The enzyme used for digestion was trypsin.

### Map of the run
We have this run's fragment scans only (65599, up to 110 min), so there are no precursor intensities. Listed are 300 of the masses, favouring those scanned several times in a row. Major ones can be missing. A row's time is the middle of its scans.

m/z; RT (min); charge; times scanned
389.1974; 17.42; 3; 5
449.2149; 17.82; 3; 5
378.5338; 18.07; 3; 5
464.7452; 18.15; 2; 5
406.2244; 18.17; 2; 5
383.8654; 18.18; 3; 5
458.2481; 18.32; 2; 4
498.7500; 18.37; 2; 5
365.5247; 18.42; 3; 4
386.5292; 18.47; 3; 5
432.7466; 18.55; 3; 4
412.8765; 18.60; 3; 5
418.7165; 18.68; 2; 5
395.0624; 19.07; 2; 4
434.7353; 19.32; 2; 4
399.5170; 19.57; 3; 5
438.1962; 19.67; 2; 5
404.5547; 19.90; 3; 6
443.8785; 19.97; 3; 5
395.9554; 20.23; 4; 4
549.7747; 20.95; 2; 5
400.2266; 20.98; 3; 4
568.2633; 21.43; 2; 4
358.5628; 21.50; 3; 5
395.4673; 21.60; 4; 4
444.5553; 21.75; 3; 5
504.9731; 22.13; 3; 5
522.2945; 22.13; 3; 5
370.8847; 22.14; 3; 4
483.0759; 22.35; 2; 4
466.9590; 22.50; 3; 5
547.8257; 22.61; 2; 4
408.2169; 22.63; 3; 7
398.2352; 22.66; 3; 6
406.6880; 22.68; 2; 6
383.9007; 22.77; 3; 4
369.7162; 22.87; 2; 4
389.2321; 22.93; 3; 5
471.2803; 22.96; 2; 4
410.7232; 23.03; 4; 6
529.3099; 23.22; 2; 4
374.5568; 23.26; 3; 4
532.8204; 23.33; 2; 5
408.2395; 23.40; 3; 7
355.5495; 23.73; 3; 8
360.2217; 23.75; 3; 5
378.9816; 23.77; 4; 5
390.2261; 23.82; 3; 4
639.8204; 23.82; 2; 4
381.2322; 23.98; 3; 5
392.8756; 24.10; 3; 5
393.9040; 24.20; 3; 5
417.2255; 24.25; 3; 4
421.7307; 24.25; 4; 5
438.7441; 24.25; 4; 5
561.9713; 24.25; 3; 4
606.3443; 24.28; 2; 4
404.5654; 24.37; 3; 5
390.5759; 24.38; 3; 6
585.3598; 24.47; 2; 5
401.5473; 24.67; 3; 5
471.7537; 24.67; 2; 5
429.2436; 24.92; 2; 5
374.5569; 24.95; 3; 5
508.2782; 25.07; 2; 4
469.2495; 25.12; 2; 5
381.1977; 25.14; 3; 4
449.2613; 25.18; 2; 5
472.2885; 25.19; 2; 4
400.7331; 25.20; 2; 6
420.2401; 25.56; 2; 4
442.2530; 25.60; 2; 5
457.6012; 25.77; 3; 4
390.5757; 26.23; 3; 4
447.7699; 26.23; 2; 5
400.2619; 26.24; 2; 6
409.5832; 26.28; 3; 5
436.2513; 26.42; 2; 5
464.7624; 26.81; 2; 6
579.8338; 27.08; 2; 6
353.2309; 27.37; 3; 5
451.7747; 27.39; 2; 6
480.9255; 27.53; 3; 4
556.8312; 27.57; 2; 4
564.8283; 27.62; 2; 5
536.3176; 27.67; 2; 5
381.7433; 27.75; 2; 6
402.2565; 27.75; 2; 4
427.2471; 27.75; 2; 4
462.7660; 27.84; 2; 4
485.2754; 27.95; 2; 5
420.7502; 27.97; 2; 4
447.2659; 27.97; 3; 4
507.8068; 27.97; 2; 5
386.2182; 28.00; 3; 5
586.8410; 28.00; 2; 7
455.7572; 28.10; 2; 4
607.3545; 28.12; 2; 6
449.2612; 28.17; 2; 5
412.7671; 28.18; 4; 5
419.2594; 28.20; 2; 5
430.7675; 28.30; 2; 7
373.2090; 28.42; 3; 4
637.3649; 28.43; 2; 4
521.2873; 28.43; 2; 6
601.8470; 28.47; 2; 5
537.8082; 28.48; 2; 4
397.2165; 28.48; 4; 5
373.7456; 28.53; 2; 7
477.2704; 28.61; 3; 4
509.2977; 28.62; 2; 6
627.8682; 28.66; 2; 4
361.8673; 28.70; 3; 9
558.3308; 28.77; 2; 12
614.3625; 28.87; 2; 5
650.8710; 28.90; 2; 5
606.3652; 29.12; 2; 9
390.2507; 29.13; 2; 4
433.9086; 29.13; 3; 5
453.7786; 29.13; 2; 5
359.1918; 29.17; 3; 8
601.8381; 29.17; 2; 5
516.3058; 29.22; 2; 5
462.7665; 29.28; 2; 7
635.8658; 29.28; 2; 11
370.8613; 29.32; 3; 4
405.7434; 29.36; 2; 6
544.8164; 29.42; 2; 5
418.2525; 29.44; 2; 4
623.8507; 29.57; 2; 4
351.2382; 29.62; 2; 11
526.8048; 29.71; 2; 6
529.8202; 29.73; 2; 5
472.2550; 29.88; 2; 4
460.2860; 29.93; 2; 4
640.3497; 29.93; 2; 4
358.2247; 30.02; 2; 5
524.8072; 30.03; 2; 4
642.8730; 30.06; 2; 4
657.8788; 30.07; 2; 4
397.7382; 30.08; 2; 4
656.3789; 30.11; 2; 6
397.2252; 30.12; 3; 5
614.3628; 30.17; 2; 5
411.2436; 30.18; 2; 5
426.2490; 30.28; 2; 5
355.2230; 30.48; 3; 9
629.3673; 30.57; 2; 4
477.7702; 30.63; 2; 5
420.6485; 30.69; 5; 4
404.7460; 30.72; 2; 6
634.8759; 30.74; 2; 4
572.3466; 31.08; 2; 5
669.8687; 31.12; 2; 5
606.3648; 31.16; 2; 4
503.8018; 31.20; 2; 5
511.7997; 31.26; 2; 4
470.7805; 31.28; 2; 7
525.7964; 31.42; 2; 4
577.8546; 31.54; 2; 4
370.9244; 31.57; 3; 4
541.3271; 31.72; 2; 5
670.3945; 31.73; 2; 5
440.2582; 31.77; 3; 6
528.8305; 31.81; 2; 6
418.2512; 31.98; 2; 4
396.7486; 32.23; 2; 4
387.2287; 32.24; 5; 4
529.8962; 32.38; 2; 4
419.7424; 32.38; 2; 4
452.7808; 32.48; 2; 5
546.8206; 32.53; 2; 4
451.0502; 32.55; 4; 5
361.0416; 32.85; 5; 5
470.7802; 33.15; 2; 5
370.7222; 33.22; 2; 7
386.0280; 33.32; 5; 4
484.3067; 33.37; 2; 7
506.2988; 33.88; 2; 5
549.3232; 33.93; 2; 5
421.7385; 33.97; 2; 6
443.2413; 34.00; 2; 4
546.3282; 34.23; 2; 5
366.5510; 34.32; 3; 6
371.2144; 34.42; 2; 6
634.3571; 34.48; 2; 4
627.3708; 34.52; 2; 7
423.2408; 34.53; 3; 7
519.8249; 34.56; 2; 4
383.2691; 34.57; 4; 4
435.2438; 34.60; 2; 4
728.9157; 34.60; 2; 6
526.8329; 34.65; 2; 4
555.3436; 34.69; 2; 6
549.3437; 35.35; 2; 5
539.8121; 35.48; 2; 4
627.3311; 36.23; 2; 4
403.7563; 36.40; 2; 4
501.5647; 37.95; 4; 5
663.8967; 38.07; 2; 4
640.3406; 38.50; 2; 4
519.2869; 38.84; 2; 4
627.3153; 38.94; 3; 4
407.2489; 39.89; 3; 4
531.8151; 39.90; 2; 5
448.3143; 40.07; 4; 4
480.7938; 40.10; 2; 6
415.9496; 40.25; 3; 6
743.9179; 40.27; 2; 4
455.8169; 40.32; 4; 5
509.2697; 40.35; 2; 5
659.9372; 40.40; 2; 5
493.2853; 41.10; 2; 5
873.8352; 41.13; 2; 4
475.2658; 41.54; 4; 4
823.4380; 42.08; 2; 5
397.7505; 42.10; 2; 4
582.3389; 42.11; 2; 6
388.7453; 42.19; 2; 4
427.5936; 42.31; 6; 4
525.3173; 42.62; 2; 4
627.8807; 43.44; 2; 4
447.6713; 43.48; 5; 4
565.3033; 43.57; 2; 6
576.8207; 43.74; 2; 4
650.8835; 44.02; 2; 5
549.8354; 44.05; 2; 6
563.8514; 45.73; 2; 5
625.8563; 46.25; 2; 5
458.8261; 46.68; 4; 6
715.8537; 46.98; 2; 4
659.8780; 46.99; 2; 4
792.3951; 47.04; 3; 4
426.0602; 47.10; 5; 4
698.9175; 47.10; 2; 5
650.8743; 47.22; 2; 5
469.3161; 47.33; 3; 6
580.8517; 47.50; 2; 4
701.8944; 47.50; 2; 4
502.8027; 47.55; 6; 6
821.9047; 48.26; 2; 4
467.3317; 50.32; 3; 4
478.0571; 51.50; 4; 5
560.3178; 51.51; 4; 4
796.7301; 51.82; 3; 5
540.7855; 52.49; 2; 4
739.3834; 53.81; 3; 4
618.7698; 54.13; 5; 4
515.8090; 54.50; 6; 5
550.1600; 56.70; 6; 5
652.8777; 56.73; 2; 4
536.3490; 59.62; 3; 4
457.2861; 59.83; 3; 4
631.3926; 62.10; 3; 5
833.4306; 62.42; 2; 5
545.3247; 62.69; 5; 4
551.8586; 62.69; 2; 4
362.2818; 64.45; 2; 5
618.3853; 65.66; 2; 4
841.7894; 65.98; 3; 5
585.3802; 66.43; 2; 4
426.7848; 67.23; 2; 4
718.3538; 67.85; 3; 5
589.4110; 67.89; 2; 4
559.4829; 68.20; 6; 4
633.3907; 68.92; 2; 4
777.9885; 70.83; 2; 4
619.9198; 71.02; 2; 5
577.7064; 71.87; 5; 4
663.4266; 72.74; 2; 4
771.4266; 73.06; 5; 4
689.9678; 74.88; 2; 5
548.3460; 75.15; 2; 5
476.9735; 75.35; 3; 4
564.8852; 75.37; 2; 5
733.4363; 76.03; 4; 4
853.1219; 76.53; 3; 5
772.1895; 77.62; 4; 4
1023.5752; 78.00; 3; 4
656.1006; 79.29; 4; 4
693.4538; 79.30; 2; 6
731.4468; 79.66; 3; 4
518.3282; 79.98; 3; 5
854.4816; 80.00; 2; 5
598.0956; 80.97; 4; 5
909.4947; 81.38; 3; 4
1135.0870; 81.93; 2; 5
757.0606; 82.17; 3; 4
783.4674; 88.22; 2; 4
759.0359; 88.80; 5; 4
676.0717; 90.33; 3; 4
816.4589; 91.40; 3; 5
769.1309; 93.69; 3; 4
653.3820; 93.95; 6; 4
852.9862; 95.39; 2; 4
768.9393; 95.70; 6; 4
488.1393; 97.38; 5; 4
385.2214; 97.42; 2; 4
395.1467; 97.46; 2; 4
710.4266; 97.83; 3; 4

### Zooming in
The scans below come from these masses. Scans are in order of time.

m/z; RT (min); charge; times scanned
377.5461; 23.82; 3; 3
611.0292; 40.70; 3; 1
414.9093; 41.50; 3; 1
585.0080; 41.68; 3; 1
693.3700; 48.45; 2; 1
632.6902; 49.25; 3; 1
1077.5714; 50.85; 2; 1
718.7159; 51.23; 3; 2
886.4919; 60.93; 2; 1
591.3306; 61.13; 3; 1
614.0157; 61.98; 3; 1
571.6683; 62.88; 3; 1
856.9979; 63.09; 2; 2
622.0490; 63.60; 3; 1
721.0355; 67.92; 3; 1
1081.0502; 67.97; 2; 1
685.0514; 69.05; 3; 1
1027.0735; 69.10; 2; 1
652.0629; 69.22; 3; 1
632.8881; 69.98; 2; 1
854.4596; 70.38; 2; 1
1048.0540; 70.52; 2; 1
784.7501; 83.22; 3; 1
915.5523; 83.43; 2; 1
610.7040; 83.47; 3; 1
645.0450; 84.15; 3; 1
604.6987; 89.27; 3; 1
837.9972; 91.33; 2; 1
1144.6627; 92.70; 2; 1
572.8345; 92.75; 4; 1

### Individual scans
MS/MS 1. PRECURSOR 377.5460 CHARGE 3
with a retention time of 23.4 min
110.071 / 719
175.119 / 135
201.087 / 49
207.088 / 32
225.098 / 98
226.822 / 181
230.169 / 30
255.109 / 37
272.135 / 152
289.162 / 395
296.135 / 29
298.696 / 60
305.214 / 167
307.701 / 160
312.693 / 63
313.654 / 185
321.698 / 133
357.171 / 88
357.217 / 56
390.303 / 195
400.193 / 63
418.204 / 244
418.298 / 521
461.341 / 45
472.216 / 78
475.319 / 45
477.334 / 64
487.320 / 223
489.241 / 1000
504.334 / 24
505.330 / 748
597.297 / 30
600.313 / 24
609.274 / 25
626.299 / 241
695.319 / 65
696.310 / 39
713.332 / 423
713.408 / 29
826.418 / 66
Shortlist:
1) [TMTpro]-ISHAENR: 0.99
Assigned peaks:
  110.071 immonium H
  175.119 y1
  201.087 int AE
  207.088 int SH-H2O
  225.098 int SH
  272.135 y2-NH3
  289.162 y2
  296.135 int SHA
  305.214 tag ion
  312.693 b3-H2O++
  313.654 y5++
  321.698 b3++
  357.171 y6++
  357.217 b4++
  390.303 a1
  400.193 y3-H2O
  418.204 y3
  418.298 b1
  472.216 y4-NH3
  477.334 a2
  487.320 b2-H2O
  489.241 y4
  505.330 b2
  609.274 y5-NH3
  626.299 y5
  695.319 y6-H2O
  696.310 y6-NH3
  713.332 y6

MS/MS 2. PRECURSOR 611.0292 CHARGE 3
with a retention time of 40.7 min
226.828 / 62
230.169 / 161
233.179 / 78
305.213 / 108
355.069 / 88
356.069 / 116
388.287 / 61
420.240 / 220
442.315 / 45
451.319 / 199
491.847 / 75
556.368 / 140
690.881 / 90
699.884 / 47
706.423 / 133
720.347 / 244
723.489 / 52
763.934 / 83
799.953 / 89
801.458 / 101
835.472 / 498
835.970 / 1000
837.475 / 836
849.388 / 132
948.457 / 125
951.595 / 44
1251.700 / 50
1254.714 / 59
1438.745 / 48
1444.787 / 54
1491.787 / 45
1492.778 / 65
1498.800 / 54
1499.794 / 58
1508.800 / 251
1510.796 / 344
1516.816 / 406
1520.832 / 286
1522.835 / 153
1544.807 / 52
Shortlist:
1) [TMTpro]-DANDEVK[TMTpro]K[TMTpro]: 0.99
Assigned peaks:
  305.213 tag ion
  420.240 b1
  442.315 y2++
  451.319 y1
  491.847 y3++
  556.368 y4++
  690.881 b7++
  706.423 y7++
  720.347 b4
  849.388 b5
  948.457 b6

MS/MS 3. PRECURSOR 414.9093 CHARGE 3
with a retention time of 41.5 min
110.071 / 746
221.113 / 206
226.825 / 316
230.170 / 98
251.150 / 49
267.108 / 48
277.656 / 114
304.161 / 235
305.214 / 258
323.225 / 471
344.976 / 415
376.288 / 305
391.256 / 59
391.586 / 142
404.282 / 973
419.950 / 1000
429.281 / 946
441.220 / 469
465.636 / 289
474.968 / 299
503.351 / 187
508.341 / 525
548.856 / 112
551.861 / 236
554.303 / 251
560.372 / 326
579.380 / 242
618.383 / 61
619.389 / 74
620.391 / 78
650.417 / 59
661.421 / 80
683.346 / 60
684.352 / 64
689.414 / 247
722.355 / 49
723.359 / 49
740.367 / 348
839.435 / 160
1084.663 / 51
Shortlist:
1) [TMTpro]-VVGELHER: 0.99
Assigned peaks:
  110.071 immonium H
  221.113 y3++
  251.150 int LH
  267.108 int HE
  277.656 y4++
  304.161 y2
  305.214 tag ion
  376.288 a1
  404.282 b1
  441.220 y3
  503.351 b2
  554.303 y4
  560.372 b3
  661.421 a4
  683.346 y5
  689.414 b4
  722.355 y6-H2O
  740.367 y6
  839.435 y7

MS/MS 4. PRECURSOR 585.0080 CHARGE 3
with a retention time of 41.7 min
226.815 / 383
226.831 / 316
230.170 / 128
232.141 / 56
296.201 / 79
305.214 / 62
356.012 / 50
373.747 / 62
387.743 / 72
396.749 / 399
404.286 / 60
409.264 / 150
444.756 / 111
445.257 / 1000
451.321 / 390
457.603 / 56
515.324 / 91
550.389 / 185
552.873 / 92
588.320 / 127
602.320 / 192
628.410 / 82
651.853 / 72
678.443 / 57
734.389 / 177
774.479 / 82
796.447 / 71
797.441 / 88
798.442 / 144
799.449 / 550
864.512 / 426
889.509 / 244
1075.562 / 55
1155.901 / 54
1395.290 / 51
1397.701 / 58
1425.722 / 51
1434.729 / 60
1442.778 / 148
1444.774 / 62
Shortlist:
1) [TMTpro]-RALEN[Deamidated]GEQVK[TMTpro]: 0.99
Assigned peaks:
  305.214 tag ion
  387.743 b4++
  445.257 b5++
  451.321 y1
  515.324 b2-NH3
  550.389 y2
  602.320 b8++
  628.410 b3-NH3
  651.853 b9++
  678.443 y3
  774.479 b4
  864.512 y5
  889.509 b5
  1075.562 b7

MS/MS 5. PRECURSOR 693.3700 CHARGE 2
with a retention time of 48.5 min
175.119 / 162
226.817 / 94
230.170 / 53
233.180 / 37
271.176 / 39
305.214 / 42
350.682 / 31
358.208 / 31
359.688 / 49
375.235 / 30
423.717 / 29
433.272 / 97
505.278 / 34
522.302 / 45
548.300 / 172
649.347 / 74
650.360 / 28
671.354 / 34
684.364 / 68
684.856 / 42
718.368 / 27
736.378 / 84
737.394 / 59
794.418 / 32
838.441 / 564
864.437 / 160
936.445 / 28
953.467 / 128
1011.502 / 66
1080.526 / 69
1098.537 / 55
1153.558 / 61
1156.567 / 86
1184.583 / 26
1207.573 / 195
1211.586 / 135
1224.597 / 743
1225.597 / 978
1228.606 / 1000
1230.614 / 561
Shortlist:
1) [TMTpro]-QDTSQFSIR: 0.99
Assigned peaks:
  175.119 y1
  271.176 y2-NH3
  305.214 tag ion
  358.208 y3-NH3
  375.235 y3
  433.272 b1
  505.278 y4-NH3
  522.302 y4
  548.300 b2
  649.347 b3
  650.360 y5
  684.364 precursor-H2O++
  684.856 precursor-NH3++
  718.368 b4-H2O
  736.378 b4
  737.394 y6
  838.441 y7
  864.437 b5
  936.445 y8-NH3
  953.467 y8
  1011.502 b6
  1080.526 b7-H2O
  1098.537 b7

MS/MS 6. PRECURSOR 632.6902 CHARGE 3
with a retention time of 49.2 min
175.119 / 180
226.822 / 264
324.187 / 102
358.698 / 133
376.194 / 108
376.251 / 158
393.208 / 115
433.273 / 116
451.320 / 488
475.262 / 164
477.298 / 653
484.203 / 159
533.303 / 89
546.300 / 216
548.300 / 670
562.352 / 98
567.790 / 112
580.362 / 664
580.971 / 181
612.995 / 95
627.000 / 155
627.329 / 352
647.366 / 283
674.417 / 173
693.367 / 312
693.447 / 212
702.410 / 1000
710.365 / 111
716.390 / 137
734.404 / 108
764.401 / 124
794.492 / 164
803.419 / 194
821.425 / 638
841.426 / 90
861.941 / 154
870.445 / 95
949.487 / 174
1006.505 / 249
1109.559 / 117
Shortlist:
1) [TMTpro]-ATPQPSSETLEK[TMTpro]: 0.99
Assigned peaks:
  376.251 b1
  451.320 y1
  477.298 b2
  562.352 y2-H2O
  580.362 y2
  674.417 a4
  693.447 y3
  702.410 b4
  794.492 y4
Another precursor seems to contribute: [TMTpro]-GADVSSAGQGAFAVNSR (3+), giving y1 175.119, y3 376.194, b2 433.273, y4 475.262, y5 546.300, b3 548.300, b4 647.366, y6 693.367, b5 734.404, y7 764.401, y8 821.425, b8 949.487, y10 1006.505

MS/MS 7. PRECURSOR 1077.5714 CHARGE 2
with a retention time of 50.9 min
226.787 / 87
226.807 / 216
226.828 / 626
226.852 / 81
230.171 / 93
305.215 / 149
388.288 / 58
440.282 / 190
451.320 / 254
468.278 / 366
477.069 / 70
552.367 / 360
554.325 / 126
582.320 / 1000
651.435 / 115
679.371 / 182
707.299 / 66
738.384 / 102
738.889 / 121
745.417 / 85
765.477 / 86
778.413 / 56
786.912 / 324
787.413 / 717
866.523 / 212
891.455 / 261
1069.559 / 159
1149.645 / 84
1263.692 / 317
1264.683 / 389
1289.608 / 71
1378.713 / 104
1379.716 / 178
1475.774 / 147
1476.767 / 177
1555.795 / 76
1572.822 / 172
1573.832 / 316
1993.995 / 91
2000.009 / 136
Shortlist:
1) [TMTpro]-YNPPN[Deamidated]GGPADTNVTK[TMTpro]: 0.99
Assigned peaks:
  305.215 tag ion
  440.282 a1
  451.320 y1
  468.278 b1
  552.367 y2
  554.325 a2
  582.320 b2
  651.435 y3
  679.371 b3
  738.384 y12++
  738.889 y12++ isotope
  765.477 y4
  786.912 y13++
  866.523 y5
  891.455 b5
  1149.645 y8
  1263.692 y10
  1378.713 y11
  1475.774 y12
  1476.767 y12 isotope
  1555.795 y13-NH3
  1572.822 y13
  1573.832 y13 isotope

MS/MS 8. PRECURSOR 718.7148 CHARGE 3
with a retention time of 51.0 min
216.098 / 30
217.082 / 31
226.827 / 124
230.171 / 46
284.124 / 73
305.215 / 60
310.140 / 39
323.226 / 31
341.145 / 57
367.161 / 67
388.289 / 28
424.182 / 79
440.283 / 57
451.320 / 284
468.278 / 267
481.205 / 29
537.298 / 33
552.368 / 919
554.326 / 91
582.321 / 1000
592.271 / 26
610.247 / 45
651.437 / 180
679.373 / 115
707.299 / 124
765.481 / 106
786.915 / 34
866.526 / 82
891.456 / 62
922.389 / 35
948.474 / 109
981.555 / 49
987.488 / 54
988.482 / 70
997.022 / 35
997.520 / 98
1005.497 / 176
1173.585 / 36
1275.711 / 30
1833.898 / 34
The same neutral mass as scan 7, at another charge and at about the same time. Recurring here: scan 7's b3, b5, y1, y2, y3, y4, y5 and y13++.
Shortlist:
1) [TMTpro]-YNPPN[Deamidated]GGPADTNVTK[TMTpro]: 0.98
Assigned peaks:
  216.098 int TN
  217.082 int DT
  284.124 int PAD
  305.215 tag ion
  310.140 int PPN[Deamidated]
  341.145 int GPAD
  367.161 int PPN[Deamidated]G
  424.182 int NPPN[Deamidated]
  440.283 a1
  451.320 y1
  468.278 b1
  552.368 y2
  554.326 a2
  582.321 b2
  651.437 y3
  679.373 b3
  765.481 y4
  786.915 y13++
  866.526 y5
  891.456 b5
  948.474 b6
  981.555 y6
  987.488 b7-H2O
  1005.497 b7
  1173.585 b9

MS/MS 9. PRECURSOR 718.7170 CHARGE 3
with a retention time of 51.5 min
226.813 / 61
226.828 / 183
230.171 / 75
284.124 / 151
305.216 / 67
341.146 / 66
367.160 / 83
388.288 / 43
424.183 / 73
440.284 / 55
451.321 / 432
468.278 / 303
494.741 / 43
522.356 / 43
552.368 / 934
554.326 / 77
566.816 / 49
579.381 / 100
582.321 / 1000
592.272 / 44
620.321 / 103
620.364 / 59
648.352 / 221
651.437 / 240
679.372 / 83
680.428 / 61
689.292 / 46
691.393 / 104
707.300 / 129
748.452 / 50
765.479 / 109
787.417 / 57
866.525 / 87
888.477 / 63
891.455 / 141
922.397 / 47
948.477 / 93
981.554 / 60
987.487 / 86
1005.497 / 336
The same neutral mass as scan 7, at another charge. The peaks in common include that scan's b2, b3, b5, y1, y2, y3, y4 and y5.
Shortlist:
1) [TMTpro]-YNPPN[Deamidated]GGPADTNVTK[TMTpro]: 0.98
Assigned peaks:
  284.124 int PAD
  305.216 tag ion
  341.146 int GPAD
  367.160 int PPN[Deamidated]G
  424.183 int NPPN[Deamidated]
  440.284 a1
  451.321 y1
  468.278 b1
  552.368 y2
  554.326 a2
  566.816 y8-NH3++
  582.321 b2
  651.437 y3
  679.372 b3
  748.452 y4-NH3
  765.479 y4
  866.525 y5
  891.455 b5
  948.477 b6
  981.554 y6
  987.487 b7-H2O
  1005.497 b7

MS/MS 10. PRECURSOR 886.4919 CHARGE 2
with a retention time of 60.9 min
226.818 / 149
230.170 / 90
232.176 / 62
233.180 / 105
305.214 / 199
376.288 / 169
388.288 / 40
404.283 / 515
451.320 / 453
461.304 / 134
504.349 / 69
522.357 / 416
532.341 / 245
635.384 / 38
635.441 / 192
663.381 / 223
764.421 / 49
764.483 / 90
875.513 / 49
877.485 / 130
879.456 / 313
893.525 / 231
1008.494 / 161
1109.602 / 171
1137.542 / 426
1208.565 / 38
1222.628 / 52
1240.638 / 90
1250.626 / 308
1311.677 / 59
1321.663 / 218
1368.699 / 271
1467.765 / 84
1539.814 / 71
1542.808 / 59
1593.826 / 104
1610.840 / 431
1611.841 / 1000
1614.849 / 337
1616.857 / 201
Shortlist:
1) [TMTpro]-VGAMTDEEIAK[TMTpro]: 0.99
Assigned peaks:
  305.214 tag ion
  376.288 a1
  404.283 b1
  451.320 y1
  461.304 b2
  504.349 a3
  522.357 y2
  532.341 b3
  635.384 a4
  635.441 y3
  663.381 b4
  764.483 y4
  875.513 y5-H2O
  877.485 precursor-H2O++
  879.456 b6
  893.525 y5
  1008.494 b7
  1109.602 y7
  1137.542 b8
  1222.628 y8-H2O
  1240.638 y8
  1250.626 b9
  1311.677 y9
  1321.663 b10
  1368.699 y10

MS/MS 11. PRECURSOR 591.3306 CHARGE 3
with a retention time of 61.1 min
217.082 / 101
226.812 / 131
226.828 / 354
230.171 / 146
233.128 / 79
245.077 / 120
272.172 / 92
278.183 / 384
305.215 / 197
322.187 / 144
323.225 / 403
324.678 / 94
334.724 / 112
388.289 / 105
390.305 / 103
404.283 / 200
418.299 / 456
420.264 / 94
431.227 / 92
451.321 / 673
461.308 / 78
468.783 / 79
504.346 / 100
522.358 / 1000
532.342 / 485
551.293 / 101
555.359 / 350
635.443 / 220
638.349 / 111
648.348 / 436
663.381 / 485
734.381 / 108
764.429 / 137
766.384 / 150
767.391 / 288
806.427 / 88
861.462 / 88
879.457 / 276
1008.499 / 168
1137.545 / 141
Same neutral mass as scan 10, in a different charge state and at about the same time. Recurring here: that scan's b3, b4, b6, b7, b8, y1, y2 and y3.
Shortlist:
1) [TMTpro]-VGAMTDEEIAK[TMTpro]: 0.99
Assigned peaks:
  217.082 int TD
  245.077 int DE
  305.215 tag ion
  404.283 b1
  451.321 y1
  461.308 b2
  504.346 a3
  522.358 y2
  532.342 b3
  635.443 y3
  663.381 b4
  764.429 b5
  879.457 b6
  1008.499 b7
  1137.545 b8

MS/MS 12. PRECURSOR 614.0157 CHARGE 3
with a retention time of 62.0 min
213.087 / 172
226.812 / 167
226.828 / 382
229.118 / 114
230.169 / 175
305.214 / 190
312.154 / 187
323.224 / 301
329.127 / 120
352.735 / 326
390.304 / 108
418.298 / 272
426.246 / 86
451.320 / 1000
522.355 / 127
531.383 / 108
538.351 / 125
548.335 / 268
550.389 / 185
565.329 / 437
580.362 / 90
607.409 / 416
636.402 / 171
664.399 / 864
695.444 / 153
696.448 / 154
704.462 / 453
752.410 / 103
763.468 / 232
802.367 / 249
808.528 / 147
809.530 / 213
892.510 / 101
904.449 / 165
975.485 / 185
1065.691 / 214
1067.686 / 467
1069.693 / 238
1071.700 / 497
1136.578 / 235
Shortlist:
1) [TMTpro]-PYVVEEDPGVK[TMTpro]: 0.99
Assigned peaks:
  213.087 int DP
  229.118 int VE
  305.214 tag ion
  352.735 y4++
  451.320 y1
  550.389 y2
  565.329 b2
  607.409 y3
  636.402 a3
  664.399 b3
  704.462 y4
  763.468 b4
  892.510 b5
  1136.578 b7

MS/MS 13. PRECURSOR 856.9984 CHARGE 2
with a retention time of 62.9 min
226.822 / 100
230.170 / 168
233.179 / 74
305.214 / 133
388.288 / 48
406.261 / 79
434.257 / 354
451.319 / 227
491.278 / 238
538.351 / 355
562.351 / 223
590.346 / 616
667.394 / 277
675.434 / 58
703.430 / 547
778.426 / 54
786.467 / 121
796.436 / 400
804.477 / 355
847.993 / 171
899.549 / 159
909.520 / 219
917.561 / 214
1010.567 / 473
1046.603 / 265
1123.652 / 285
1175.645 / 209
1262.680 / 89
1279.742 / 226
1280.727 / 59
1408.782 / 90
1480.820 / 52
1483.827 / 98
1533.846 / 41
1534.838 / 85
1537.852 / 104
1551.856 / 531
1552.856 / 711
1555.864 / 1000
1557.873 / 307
Shortlist:
1) [TMTpro]-EGVITIEESK[TMTpro]: 0.99
Assigned peaks:
  305.214 tag ion
  406.261 a1
  434.257 b1
  451.319 y1
  491.278 b2
  538.351 y2
  562.351 a3
  590.346 b3
  667.394 y3
  675.434 a4
  703.430 b4
  778.426 y4-H2O
  786.467 b5-H2O
  796.436 y4
  804.477 b5
  847.993 precursor-H2O++
  899.549 b6-H2O
  909.520 y5
  917.561 b6
  1010.567 y6
  1046.603 b7
  1123.652 y7
  1175.645 b8
  1262.680 b9
  1279.742 y9

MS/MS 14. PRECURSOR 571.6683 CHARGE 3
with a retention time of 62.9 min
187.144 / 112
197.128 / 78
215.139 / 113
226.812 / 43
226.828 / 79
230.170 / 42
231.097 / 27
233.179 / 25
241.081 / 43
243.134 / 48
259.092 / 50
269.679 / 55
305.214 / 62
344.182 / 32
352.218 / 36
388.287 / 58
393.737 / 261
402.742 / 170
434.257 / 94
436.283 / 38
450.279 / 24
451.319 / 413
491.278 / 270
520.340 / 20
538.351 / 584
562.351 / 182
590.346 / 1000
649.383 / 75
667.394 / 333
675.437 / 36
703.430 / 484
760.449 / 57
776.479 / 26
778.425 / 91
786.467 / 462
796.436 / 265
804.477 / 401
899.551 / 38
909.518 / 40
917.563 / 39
The same neutral mass as scan 13, in a different charge state and at about the same time. The peaks in common include scan 13's b4, b5, b6, y1, y2, y3, y4 and y5.
Shortlist:
1) [TMTpro]-EGVITIEESK[TMTpro]: 0.99
Assigned peaks:
  187.144 int IT-CO
  197.128 int IT-H2O
  215.139 int IT
  231.097 int EE-CO
  241.081 int EE-H2O
  243.134 int IE
  259.092 int EE
  269.679 y2++
  305.214 tag ion
  344.182 int TIE
  434.257 b1
  451.319 y1
  491.278 b2
  520.340 y2-H2O
  538.351 y2
  562.351 a3
  590.346 b3
  649.383 y3-H2O
  667.394 y3
  675.437 a4
  703.430 b4
  776.479 a5
  778.425 y4-H2O
  786.467 b5-H2O
  796.436 y4
  804.477 b5
  899.551 b6-H2O
  909.518 y5
  917.563 b6

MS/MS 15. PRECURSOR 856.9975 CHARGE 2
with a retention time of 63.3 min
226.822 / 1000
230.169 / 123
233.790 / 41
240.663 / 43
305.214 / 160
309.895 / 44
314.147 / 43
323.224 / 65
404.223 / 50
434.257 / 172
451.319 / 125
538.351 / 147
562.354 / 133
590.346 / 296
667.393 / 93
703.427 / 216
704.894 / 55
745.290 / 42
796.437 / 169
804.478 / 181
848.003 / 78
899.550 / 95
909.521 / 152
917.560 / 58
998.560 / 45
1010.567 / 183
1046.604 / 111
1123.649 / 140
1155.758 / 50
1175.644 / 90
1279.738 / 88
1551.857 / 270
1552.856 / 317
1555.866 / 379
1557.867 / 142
Same precursor as scan 13 and at about the same time. Recurring here: scan 13's y1, y2, y3, y4, y5, y6, y7 and y9.
Shortlist:
1) [TMTpro]-EGVITIEESK[TMTpro]: 0.99
Assigned peaks:
  305.214 tag ion
  434.257 b1
  451.319 y1
  538.351 y2
  562.354 a3
  590.346 b3
  667.393 y3
  703.427 b4
  796.437 y4
  804.478 b5
  899.550 b6-H2O
  909.521 y5
  917.560 b6
  1010.567 y6
  1046.604 b7
  1123.649 y7
  1175.644 b8
  1279.738 y9

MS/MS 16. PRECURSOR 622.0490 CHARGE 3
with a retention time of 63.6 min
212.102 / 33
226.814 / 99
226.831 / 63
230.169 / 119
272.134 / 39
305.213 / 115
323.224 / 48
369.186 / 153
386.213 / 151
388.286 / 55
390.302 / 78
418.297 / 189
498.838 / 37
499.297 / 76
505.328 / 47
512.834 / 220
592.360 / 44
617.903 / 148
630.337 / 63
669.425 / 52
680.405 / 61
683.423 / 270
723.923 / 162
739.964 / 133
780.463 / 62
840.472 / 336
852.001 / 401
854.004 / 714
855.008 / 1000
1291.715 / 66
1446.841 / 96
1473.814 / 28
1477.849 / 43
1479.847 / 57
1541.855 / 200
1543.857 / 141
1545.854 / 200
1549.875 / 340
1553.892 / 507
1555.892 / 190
Shortlist:
1) [TMTpro]-ISSK[TMTpro]PLMLPNR: 0.99
Assigned peaks:
  272.134 y2-NH3
  305.213 tag ion
  369.186 y3-NH3
  386.213 y3
  390.302 a1
  418.297 b1
  499.297 y4
  505.328 b2
  512.834 b4++
  592.360 b3
  617.903 b6++
  630.337 y5
  680.405 y9++
  683.423 b7++
  723.923 y10++
  739.964 b8++
  840.472 y7
  1446.841 y10

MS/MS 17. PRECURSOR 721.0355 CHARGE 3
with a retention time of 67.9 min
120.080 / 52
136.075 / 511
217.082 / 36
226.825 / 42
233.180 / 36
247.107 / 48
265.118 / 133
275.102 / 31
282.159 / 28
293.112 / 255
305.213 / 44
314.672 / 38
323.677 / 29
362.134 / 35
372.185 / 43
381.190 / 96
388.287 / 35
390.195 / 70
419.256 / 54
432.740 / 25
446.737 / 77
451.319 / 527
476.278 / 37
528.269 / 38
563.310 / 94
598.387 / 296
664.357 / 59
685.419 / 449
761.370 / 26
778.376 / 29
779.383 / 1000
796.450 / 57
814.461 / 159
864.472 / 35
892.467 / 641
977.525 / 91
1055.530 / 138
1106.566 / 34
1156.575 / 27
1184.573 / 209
Shortlist:
1) [TMTpro]-NGSTDIYEYESFK[TMTpro]: 0.99
Assigned peaks:
  120.080 immonium F
  136.075 immonium Y
  217.082 int TD
  265.118 int YE-CO
  275.102 int YE-H2O
  293.112 int YE
  305.213 tag ion
  419.256 b1
  451.319 y1
  476.278 b2
  563.310 b3
  598.387 y2
  664.357 b4
  685.419 y3
  761.370 b5-H2O
  779.383 b5
  796.450 y4-H2O
  814.461 y4
  864.472 a6
  892.467 b6
  977.525 y5
  1055.530 b7
  1106.566 y6
  1156.575 a8
  1184.573 b8

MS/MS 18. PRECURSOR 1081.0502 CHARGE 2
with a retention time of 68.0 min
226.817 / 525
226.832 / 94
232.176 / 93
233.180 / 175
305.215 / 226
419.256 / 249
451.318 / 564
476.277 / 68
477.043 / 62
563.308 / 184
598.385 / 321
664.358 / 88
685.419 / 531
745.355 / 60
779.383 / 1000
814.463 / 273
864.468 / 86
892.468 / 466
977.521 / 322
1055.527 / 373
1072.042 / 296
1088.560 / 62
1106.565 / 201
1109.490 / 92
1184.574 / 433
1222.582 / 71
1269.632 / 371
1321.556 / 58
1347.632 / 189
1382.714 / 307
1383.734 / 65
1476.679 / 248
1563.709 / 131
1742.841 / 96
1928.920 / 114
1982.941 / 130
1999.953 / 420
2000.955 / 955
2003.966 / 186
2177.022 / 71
The same neutral mass as scan 17, at another charge and at about the same time. Shared peaks include scan 17's b7, b8, y1, y2, y3, y4, y5 and y6.
Shortlist:
1) [TMTpro]-NGSTDIYEYESFK[TMTpro]: 0.99
Assigned peaks:
  305.215 tag ion
  419.256 b1
  451.318 y1
  476.277 b2
  563.308 b3
  598.385 y2
  664.358 b4
  685.419 y3
  779.383 b5
  814.463 y4
  864.468 a6
  892.468 b6
  977.521 y5
  1055.527 b7
  1072.042 precursor-H2O++
  1088.560 y6-H2O
  1106.565 y6
  1184.574 b8
  1269.632 y7
  1347.632 b9
  1382.714 y8
  1476.679 b10
  1563.709 b11
  1742.841 y12

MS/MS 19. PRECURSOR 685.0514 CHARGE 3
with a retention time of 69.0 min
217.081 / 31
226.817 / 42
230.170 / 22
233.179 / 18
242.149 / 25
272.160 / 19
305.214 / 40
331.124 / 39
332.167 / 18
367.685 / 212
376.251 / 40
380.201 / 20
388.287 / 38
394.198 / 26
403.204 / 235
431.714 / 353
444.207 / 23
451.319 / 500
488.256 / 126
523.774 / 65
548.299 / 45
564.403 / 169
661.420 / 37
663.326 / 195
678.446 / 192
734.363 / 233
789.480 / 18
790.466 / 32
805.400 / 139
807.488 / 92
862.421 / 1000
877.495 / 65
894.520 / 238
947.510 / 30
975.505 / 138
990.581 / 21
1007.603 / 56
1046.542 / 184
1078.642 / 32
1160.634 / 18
Shortlist:
1) [TMTpro]-AGDDAAGLAISENLK[TMTpro]: 0.99
Assigned peaks:
  217.081 int SE
  242.149 int AGL
  272.160 int AIS
  305.214 tag ion
  331.124 int SEN
  376.251 b1
  444.207 int ISEN
  451.319 y1
  548.299 b3
  564.403 y2
  661.420 y3-NH3
  663.326 b4
  678.446 y3
  734.363 b5
  789.480 y4-H2O
  790.466 y4-NH3
  805.400 b6
  807.488 y4
  862.421 b7
  877.495 y5-NH3
  894.520 y5
  947.510 a8
  975.505 b8
  990.581 y6-NH3
  1007.603 y6
  1046.542 b9
  1078.642 y7

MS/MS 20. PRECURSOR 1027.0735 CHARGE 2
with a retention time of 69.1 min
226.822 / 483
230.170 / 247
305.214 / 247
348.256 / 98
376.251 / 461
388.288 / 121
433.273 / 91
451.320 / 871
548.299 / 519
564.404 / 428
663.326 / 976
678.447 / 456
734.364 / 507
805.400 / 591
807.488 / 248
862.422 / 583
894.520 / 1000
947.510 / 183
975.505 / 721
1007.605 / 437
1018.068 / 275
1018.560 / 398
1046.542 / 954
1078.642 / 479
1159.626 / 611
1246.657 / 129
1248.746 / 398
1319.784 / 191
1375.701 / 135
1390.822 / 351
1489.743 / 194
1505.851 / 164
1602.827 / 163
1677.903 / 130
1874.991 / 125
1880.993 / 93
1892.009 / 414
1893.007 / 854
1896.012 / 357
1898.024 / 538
Same neutral mass as scan 19, in a different charge state and at about the same time. The peaks in common include scan 19's b9, y1, y2, y3, y4, y5, y6 and y7.
Shortlist:
1) [TMTpro]-AGDDAAGLAISENLK[TMTpro]: 0.99
Assigned peaks:
  305.214 tag ion
  348.256 a1
  376.251 b1
  433.273 b2
  451.320 y1
  548.299 b3
  564.404 y2
  663.326 b4
  678.447 y3
  734.364 b5
  805.400 b6
  807.488 y4
  862.422 b7
  894.520 y5
  947.510 a8
  975.505 b8
  1007.605 y6
  1018.068 precursor-H2O++
  1018.560 precursor-NH3++
  1046.542 b9
  1078.642 y7
  1159.626 b10
  1246.657 b11
  1248.746 y9
  1319.784 y10
  1375.701 b12
  1390.822 y11
  1489.743 b13
  1505.851 y12
  1602.827 b14
  1677.903 y14

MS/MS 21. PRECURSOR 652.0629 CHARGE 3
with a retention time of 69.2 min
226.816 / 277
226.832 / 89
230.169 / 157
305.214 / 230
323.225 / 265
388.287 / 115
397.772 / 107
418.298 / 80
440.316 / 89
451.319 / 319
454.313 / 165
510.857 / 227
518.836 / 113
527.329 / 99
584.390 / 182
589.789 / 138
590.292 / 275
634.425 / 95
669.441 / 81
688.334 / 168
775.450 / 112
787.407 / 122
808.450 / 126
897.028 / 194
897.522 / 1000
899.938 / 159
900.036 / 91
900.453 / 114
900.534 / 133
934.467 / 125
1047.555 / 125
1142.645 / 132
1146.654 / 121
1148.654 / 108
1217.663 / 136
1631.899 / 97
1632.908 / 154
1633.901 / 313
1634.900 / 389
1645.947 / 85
Shortlist:
1) [TMTpro]-K[TMTpro]GILFVAAAGNER: 0.99
Assigned peaks:
  305.214 tag ion
  397.772 b2++
  454.313 b3++
  510.857 b4++
  584.390 b5++
  669.441 b7++
  688.334 y7
  787.407 y8
  934.467 y9
  1047.555 y10
  1217.663 y12

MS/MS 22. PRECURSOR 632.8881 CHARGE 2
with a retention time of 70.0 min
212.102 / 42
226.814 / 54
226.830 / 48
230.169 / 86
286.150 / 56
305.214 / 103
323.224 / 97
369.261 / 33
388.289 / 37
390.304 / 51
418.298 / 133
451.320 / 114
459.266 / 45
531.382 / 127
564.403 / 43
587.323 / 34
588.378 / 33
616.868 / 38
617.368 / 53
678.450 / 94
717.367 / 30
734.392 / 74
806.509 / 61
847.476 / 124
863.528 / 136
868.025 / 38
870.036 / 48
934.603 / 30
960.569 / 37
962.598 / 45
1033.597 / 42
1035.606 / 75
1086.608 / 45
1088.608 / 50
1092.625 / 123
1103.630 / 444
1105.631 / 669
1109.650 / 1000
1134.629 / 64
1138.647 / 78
Shortlist:
1) [TMTpro]-LLFQGVQR: 0.99
Assigned peaks:
  286.150 y2-NH3
  305.214 tag ion
  390.304 a1
  418.298 b1
  459.266 y4
  531.382 b2
  587.323 y5
  678.450 b3
  717.367 y6-NH3
  734.392 y6
  806.509 b4
  847.476 y7
  863.528 b5
  934.603 a6
  962.598 b6

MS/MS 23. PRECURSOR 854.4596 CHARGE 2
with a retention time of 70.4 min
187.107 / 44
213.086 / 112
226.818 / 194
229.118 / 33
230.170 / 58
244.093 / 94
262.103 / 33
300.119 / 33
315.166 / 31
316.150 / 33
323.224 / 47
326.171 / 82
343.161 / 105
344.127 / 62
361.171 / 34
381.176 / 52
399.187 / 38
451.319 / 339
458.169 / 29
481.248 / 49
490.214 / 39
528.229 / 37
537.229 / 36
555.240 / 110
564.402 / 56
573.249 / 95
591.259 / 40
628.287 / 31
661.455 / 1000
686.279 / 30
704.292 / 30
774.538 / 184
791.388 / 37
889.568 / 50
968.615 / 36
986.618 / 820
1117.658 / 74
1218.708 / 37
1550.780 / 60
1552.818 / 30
Shortlist:
1) SSSVETMPDLPLK[TMTpro]: 0.99
Assigned peaks:
  187.107 int SV
  213.086 int PD
  229.118 int VE
  244.093 b3-H2O
  262.103 b3
  316.150 int SVE
  326.171 int PDL
  343.161 b4-H2O
  344.127 int MPD
  361.171 b4
  451.319 y1
  490.214 b5
  564.402 y2
  573.249 b6-H2O
  591.259 b6
  661.455 y3
  704.292 b7-H2O
  774.538 y4
  889.568 y5
  968.615 y6-H2O
  986.618 y6
  1117.658 y7
  1218.708 y8

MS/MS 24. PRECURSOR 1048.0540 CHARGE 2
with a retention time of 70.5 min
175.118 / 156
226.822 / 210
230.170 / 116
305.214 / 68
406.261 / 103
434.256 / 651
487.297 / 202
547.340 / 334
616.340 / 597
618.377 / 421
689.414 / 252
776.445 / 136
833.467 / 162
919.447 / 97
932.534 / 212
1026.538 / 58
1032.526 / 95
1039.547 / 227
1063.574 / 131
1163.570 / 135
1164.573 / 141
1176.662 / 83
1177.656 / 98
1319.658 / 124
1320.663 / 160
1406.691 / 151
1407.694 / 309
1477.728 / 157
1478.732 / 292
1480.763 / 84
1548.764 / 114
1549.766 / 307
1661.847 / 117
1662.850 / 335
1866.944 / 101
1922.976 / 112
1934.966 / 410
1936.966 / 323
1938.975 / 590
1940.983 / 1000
Shortlist:
1) [TMTpro]-ELAASGVMLTSDENVVR: 0.99
Assigned peaks:
  175.118 y1
  305.214 tag ion
  406.261 a1
  434.256 b1
  487.297 y4
  547.340 b2
  616.340 y5
  618.377 b3
  689.414 b4
  776.445 b5
  833.467 b6
  919.447 y8
  932.534 b7
  1032.526 y9
  1039.547 precursor-NH3++
  1063.574 b8
  1163.570 y10
  1164.573 y10 isotope
  1176.662 b9
  1177.656 b9 isotope
  1319.658 y12
  1320.663 y12 isotope
  1406.691 y13
  1477.728 y14
  1548.764 y15
  1661.847 y16

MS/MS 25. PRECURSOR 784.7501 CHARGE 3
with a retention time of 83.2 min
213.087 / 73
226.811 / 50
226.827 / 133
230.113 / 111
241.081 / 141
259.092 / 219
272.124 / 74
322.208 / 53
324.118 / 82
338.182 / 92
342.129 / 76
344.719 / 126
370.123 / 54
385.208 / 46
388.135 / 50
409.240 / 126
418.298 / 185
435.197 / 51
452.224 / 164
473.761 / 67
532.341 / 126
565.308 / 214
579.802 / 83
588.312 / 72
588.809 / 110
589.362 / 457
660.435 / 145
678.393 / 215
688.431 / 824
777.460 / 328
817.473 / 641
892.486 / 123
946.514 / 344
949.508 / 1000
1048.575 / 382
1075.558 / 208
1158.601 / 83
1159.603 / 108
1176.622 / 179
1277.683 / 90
Shortlist:
1) [TMTpro]-LNGVEEETQVGDVLLNYR: 0.99
Assigned peaks:
  230.113 int TQ
  241.081 int EE-H2O
  259.092 int EE
  272.124 int VGD
  338.182 y2
  370.123 int EEE-H2O
  385.208 int GDVL
  388.135 int EEE
  418.298 b1
  435.197 y3-NH3
  452.224 y3
  532.341 b2
  565.308 y4
  589.362 b3
  660.435 a4
  678.393 y5
  688.431 b4
  777.460 y6
  817.473 b5
  892.486 y7
  946.514 b6
  949.508 y8
  1048.575 y9
  1075.558 b7
  1158.601 b8-H2O
  1159.603 b8-H2O isotope
  1176.622 precursor++
  1277.683 y11

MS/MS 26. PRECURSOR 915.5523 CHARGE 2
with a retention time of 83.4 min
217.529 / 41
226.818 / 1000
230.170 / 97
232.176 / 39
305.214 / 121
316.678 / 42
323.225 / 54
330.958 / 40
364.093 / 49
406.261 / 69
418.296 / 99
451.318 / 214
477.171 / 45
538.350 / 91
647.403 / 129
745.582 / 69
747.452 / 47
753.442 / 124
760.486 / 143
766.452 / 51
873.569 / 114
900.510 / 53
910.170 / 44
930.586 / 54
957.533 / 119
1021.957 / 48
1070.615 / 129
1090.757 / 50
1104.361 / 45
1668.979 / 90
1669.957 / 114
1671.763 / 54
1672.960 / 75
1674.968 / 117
Shortlist:
1) [TMTpro]-TLQILGFGSASK[TMTpro]: 0.99
Assigned peaks:
  305.214 tag ion
  406.261 b1
  451.318 y1
  538.350 y2
  647.403 b3
  753.442 y5
  760.486 b4
  873.569 b5
  900.510 y6
  930.586 b6
  957.533 y7
  1070.615 y8

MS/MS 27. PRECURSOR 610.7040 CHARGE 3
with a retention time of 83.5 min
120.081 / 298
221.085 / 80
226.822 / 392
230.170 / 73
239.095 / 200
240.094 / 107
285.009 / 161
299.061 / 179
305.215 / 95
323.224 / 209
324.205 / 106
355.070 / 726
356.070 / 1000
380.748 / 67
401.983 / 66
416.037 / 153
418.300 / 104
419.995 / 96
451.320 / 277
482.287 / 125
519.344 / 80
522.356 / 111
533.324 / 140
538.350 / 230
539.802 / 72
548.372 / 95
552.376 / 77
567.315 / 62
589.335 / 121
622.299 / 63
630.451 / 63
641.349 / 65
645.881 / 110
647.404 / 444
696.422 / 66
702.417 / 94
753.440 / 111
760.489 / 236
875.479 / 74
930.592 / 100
The same neutral mass as scan 26, in a different charge state and at about the same time. Shared peaks include that scan's b3, b4, b6, y1, y2 and y5.
Shortlist:
1) [TMTpro]-TLQILGFGSASK[TMTpro]: 0.99
Assigned peaks:
  120.081 immonium F
  305.215 tag ion
  451.320 y1
  519.344 b2
  538.350 y2
  647.404 b3
  696.422 y4
  753.440 y5
  760.489 b4
  930.592 b6

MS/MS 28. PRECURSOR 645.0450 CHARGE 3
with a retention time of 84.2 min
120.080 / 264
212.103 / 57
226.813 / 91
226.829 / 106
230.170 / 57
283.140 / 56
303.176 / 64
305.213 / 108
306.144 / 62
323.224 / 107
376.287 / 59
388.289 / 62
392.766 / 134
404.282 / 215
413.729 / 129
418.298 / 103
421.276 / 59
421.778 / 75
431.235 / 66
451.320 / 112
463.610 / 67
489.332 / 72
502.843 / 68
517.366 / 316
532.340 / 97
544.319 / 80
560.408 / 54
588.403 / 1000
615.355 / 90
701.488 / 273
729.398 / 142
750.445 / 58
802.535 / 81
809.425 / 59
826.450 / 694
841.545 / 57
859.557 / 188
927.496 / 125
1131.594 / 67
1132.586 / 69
Shortlist:
1) [TMTpro]-VLAITGFTPNALQQR: 0.99
Assigned peaks:
  120.080 immonium F
  212.103 int PN
  283.140 int PNA
  303.176 y2
  305.213 tag ion
  306.144 int TGF
  376.287 a1
  404.282 b1
  413.729 y7++
  431.235 y3
  517.366 b2
  544.319 y4
  560.408 a3
  588.403 b3
  615.355 y5
  701.488 b4
  729.398 y6
  802.535 b5
  809.425 y7-NH3
  826.450 y7
  841.545 b6-H2O
  859.557 b6
  927.496 y8
  1131.594 y10

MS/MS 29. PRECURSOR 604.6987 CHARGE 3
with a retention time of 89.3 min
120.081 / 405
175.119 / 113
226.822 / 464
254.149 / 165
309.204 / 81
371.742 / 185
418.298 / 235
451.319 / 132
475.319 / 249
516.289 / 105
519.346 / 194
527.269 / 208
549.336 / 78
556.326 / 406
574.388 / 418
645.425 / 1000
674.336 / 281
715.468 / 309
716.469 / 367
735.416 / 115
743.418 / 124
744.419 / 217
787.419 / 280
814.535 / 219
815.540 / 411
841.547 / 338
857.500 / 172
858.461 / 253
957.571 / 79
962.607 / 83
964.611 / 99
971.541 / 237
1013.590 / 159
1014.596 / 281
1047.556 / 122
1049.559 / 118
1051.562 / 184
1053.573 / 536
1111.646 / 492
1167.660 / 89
Shortlist:
1) [TMTpro]-LGVAPVLALFSHQR: 0.99
Assigned peaks:
  120.081 immonium F
  175.119 y1
  418.298 b1
  475.319 b2
  527.269 y4
  574.388 b3
  645.425 b4
  674.336 y5
  787.419 y6
  841.547 b6
  858.461 y7
  971.541 y8
  1053.573 y9-NH3
  1167.660 y10

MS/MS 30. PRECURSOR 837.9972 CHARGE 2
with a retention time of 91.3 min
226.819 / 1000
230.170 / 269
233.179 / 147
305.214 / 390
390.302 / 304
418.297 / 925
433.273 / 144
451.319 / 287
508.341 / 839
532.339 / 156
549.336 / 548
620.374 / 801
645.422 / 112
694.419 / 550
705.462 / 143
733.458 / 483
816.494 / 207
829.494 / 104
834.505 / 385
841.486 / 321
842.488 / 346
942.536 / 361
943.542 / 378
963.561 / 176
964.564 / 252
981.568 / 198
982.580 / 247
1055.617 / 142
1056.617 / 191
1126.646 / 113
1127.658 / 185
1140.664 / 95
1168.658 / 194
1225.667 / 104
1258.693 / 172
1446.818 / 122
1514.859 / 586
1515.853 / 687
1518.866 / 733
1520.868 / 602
Shortlist:
1) [TMTpro]-LMALTFWGK[TMTpro]: 0.99
Assigned peaks:
  305.214 tag ion
  390.302 a1
  418.297 b1
  451.319 y1
  508.341 y2
  549.336 b2
  620.374 b3
  694.419 y3
  705.462 a4
  733.458 b4
  816.494 b5-H2O
  834.505 b5
  841.486 y4
  842.488 y4 isotope
  942.536 y5
  943.542 y5 isotope
  963.561 b6-H2O
  981.568 b6
  1055.617 y6
  1126.646 y7

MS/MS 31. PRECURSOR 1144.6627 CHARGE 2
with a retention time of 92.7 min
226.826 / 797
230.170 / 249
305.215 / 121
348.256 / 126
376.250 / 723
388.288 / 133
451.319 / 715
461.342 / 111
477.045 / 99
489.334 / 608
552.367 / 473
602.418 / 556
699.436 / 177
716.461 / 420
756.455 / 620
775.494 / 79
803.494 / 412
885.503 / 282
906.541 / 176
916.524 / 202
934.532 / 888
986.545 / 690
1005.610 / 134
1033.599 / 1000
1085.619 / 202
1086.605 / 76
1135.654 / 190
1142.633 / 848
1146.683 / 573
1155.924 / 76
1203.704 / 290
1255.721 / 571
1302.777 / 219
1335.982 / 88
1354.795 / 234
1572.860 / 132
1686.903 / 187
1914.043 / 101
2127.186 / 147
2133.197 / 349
Shortlist:
1) [TMTpro]-ALLNSMVIGVTEGFTK[TMTpro]: 0.99
Assigned peaks:
  305.215 tag ion
  348.256 a1
  376.250 b1
  451.319 y1
  461.342 a2
  489.334 b2
  552.367 y2
  602.418 b3
  699.436 y3
  716.461 b4
  756.455 y4
  775.494 a5
  803.494 b5
  885.503 y5
  906.541 a6
  916.524 b6-H2O
  934.532 b6
  986.545 y6
  1005.610 a7
  1033.599 b7
  1085.619 y7
  1135.654 precursor-H2O++
  1142.633 y8
  1146.683 b8
  1203.704 b9
  1255.721 y9
  1302.777 b10
  1354.795 y10
  1572.860 y12
  1686.903 y13

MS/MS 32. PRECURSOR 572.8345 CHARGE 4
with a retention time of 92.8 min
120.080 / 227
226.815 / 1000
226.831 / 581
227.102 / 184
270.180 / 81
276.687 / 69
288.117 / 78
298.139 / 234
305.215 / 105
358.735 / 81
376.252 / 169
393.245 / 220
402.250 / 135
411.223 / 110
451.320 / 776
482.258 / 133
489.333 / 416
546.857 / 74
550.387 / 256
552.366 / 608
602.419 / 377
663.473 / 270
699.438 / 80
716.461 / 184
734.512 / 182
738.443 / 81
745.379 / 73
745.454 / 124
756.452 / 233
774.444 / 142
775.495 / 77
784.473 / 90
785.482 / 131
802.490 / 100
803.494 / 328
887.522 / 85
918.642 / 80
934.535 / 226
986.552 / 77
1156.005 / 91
Same neutral mass as scan 31, in a different charge state and at about the same time. The peaks in common include scan 31's b4, b5, b6, y1, y2, y3, y4 and y6.
Shortlist:
1) [TMTpro]-ALLNSMVIGVTEGFTK[TMTpro]: 0.99
Assigned peaks:
  120.080 immonium F
  270.180 int VIG
  276.687 y2++
  288.117 int TEG
  305.215 tag ion
  376.252 b1
  451.320 y1
  489.333 b2
  552.366 y2
  602.419 b3
  699.438 y3
  716.461 b4
  738.443 y4-H2O
  756.452 y4
  775.495 a5
  785.482 b5-H2O
  803.494 b5
  934.535 b6
  986.552 y6

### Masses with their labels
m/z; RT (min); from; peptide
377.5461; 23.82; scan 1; [TMTpro]-ISHAENR
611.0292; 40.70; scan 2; [TMTpro]-DANDEVK[TMTpro]K[TMTpro]
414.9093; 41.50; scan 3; [TMTpro]-VVGELHER
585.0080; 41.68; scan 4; [TMTpro]-RALEN[Deamidated]GEQVK[TMTpro]
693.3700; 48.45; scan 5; [TMTpro]-QDTSQFSIR
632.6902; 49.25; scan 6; [TMTpro]-ATPQPSSETLEK[TMTpro]
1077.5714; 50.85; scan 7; [TMTpro]-YNPPN[Deamidated]GGPADTNVTK[TMTpro]
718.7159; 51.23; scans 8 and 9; [TMTpro]-YNPPN[Deamidated]GGPADTNVTK[TMTpro]
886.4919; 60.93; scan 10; [TMTpro]-VGAMTDEEIAK[TMTpro]
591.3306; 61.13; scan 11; [TMTpro]-VGAMTDEEIAK[TMTpro]
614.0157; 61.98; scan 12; [TMTpro]-PYVVEEDPGVK[TMTpro]
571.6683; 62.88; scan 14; [TMTpro]-EGVITIEESK[TMTpro]
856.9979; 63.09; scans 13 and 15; [TMTpro]-EGVITIEESK[TMTpro]
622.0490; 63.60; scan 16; [TMTpro]-ISSK[TMTpro]PLMLPNR
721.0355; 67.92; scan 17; [TMTpro]-NGSTDIYEYESFK[TMTpro]
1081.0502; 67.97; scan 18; [TMTpro]-NGSTDIYEYESFK[TMTpro]
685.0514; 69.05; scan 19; [TMTpro]-AGDDAAGLAISENLK[TMTpro]
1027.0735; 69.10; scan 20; [TMTpro]-AGDDAAGLAISENLK[TMTpro]
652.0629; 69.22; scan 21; [TMTpro]-K[TMTpro]GILFVAAAGNER
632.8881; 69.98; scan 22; [TMTpro]-LLFQGVQR
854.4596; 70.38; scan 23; SSSVETMPDLPLK[TMTpro]
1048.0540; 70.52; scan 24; [TMTpro]-ELAASGVMLTSDENVVR
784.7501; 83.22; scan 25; [TMTpro]-LNGVEEETQVGDVLLNYR
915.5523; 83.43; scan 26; [TMTpro]-TLQILGFGSASK[TMTpro]
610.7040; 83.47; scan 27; [TMTpro]-TLQILGFGSASK[TMTpro]
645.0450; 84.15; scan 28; [TMTpro]-VLAITGFTPNALQQR
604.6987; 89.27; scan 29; [TMTpro]-LGVAPVLALFSHQR
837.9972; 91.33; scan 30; [TMTpro]-LMALTFWGK[TMTpro]
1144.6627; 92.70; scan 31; [TMTpro]-ALLNSMVIGVTEGFTK[TMTpro]
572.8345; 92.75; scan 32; [TMTpro]-ALLNSMVIGVTEGFTK[TMTpro]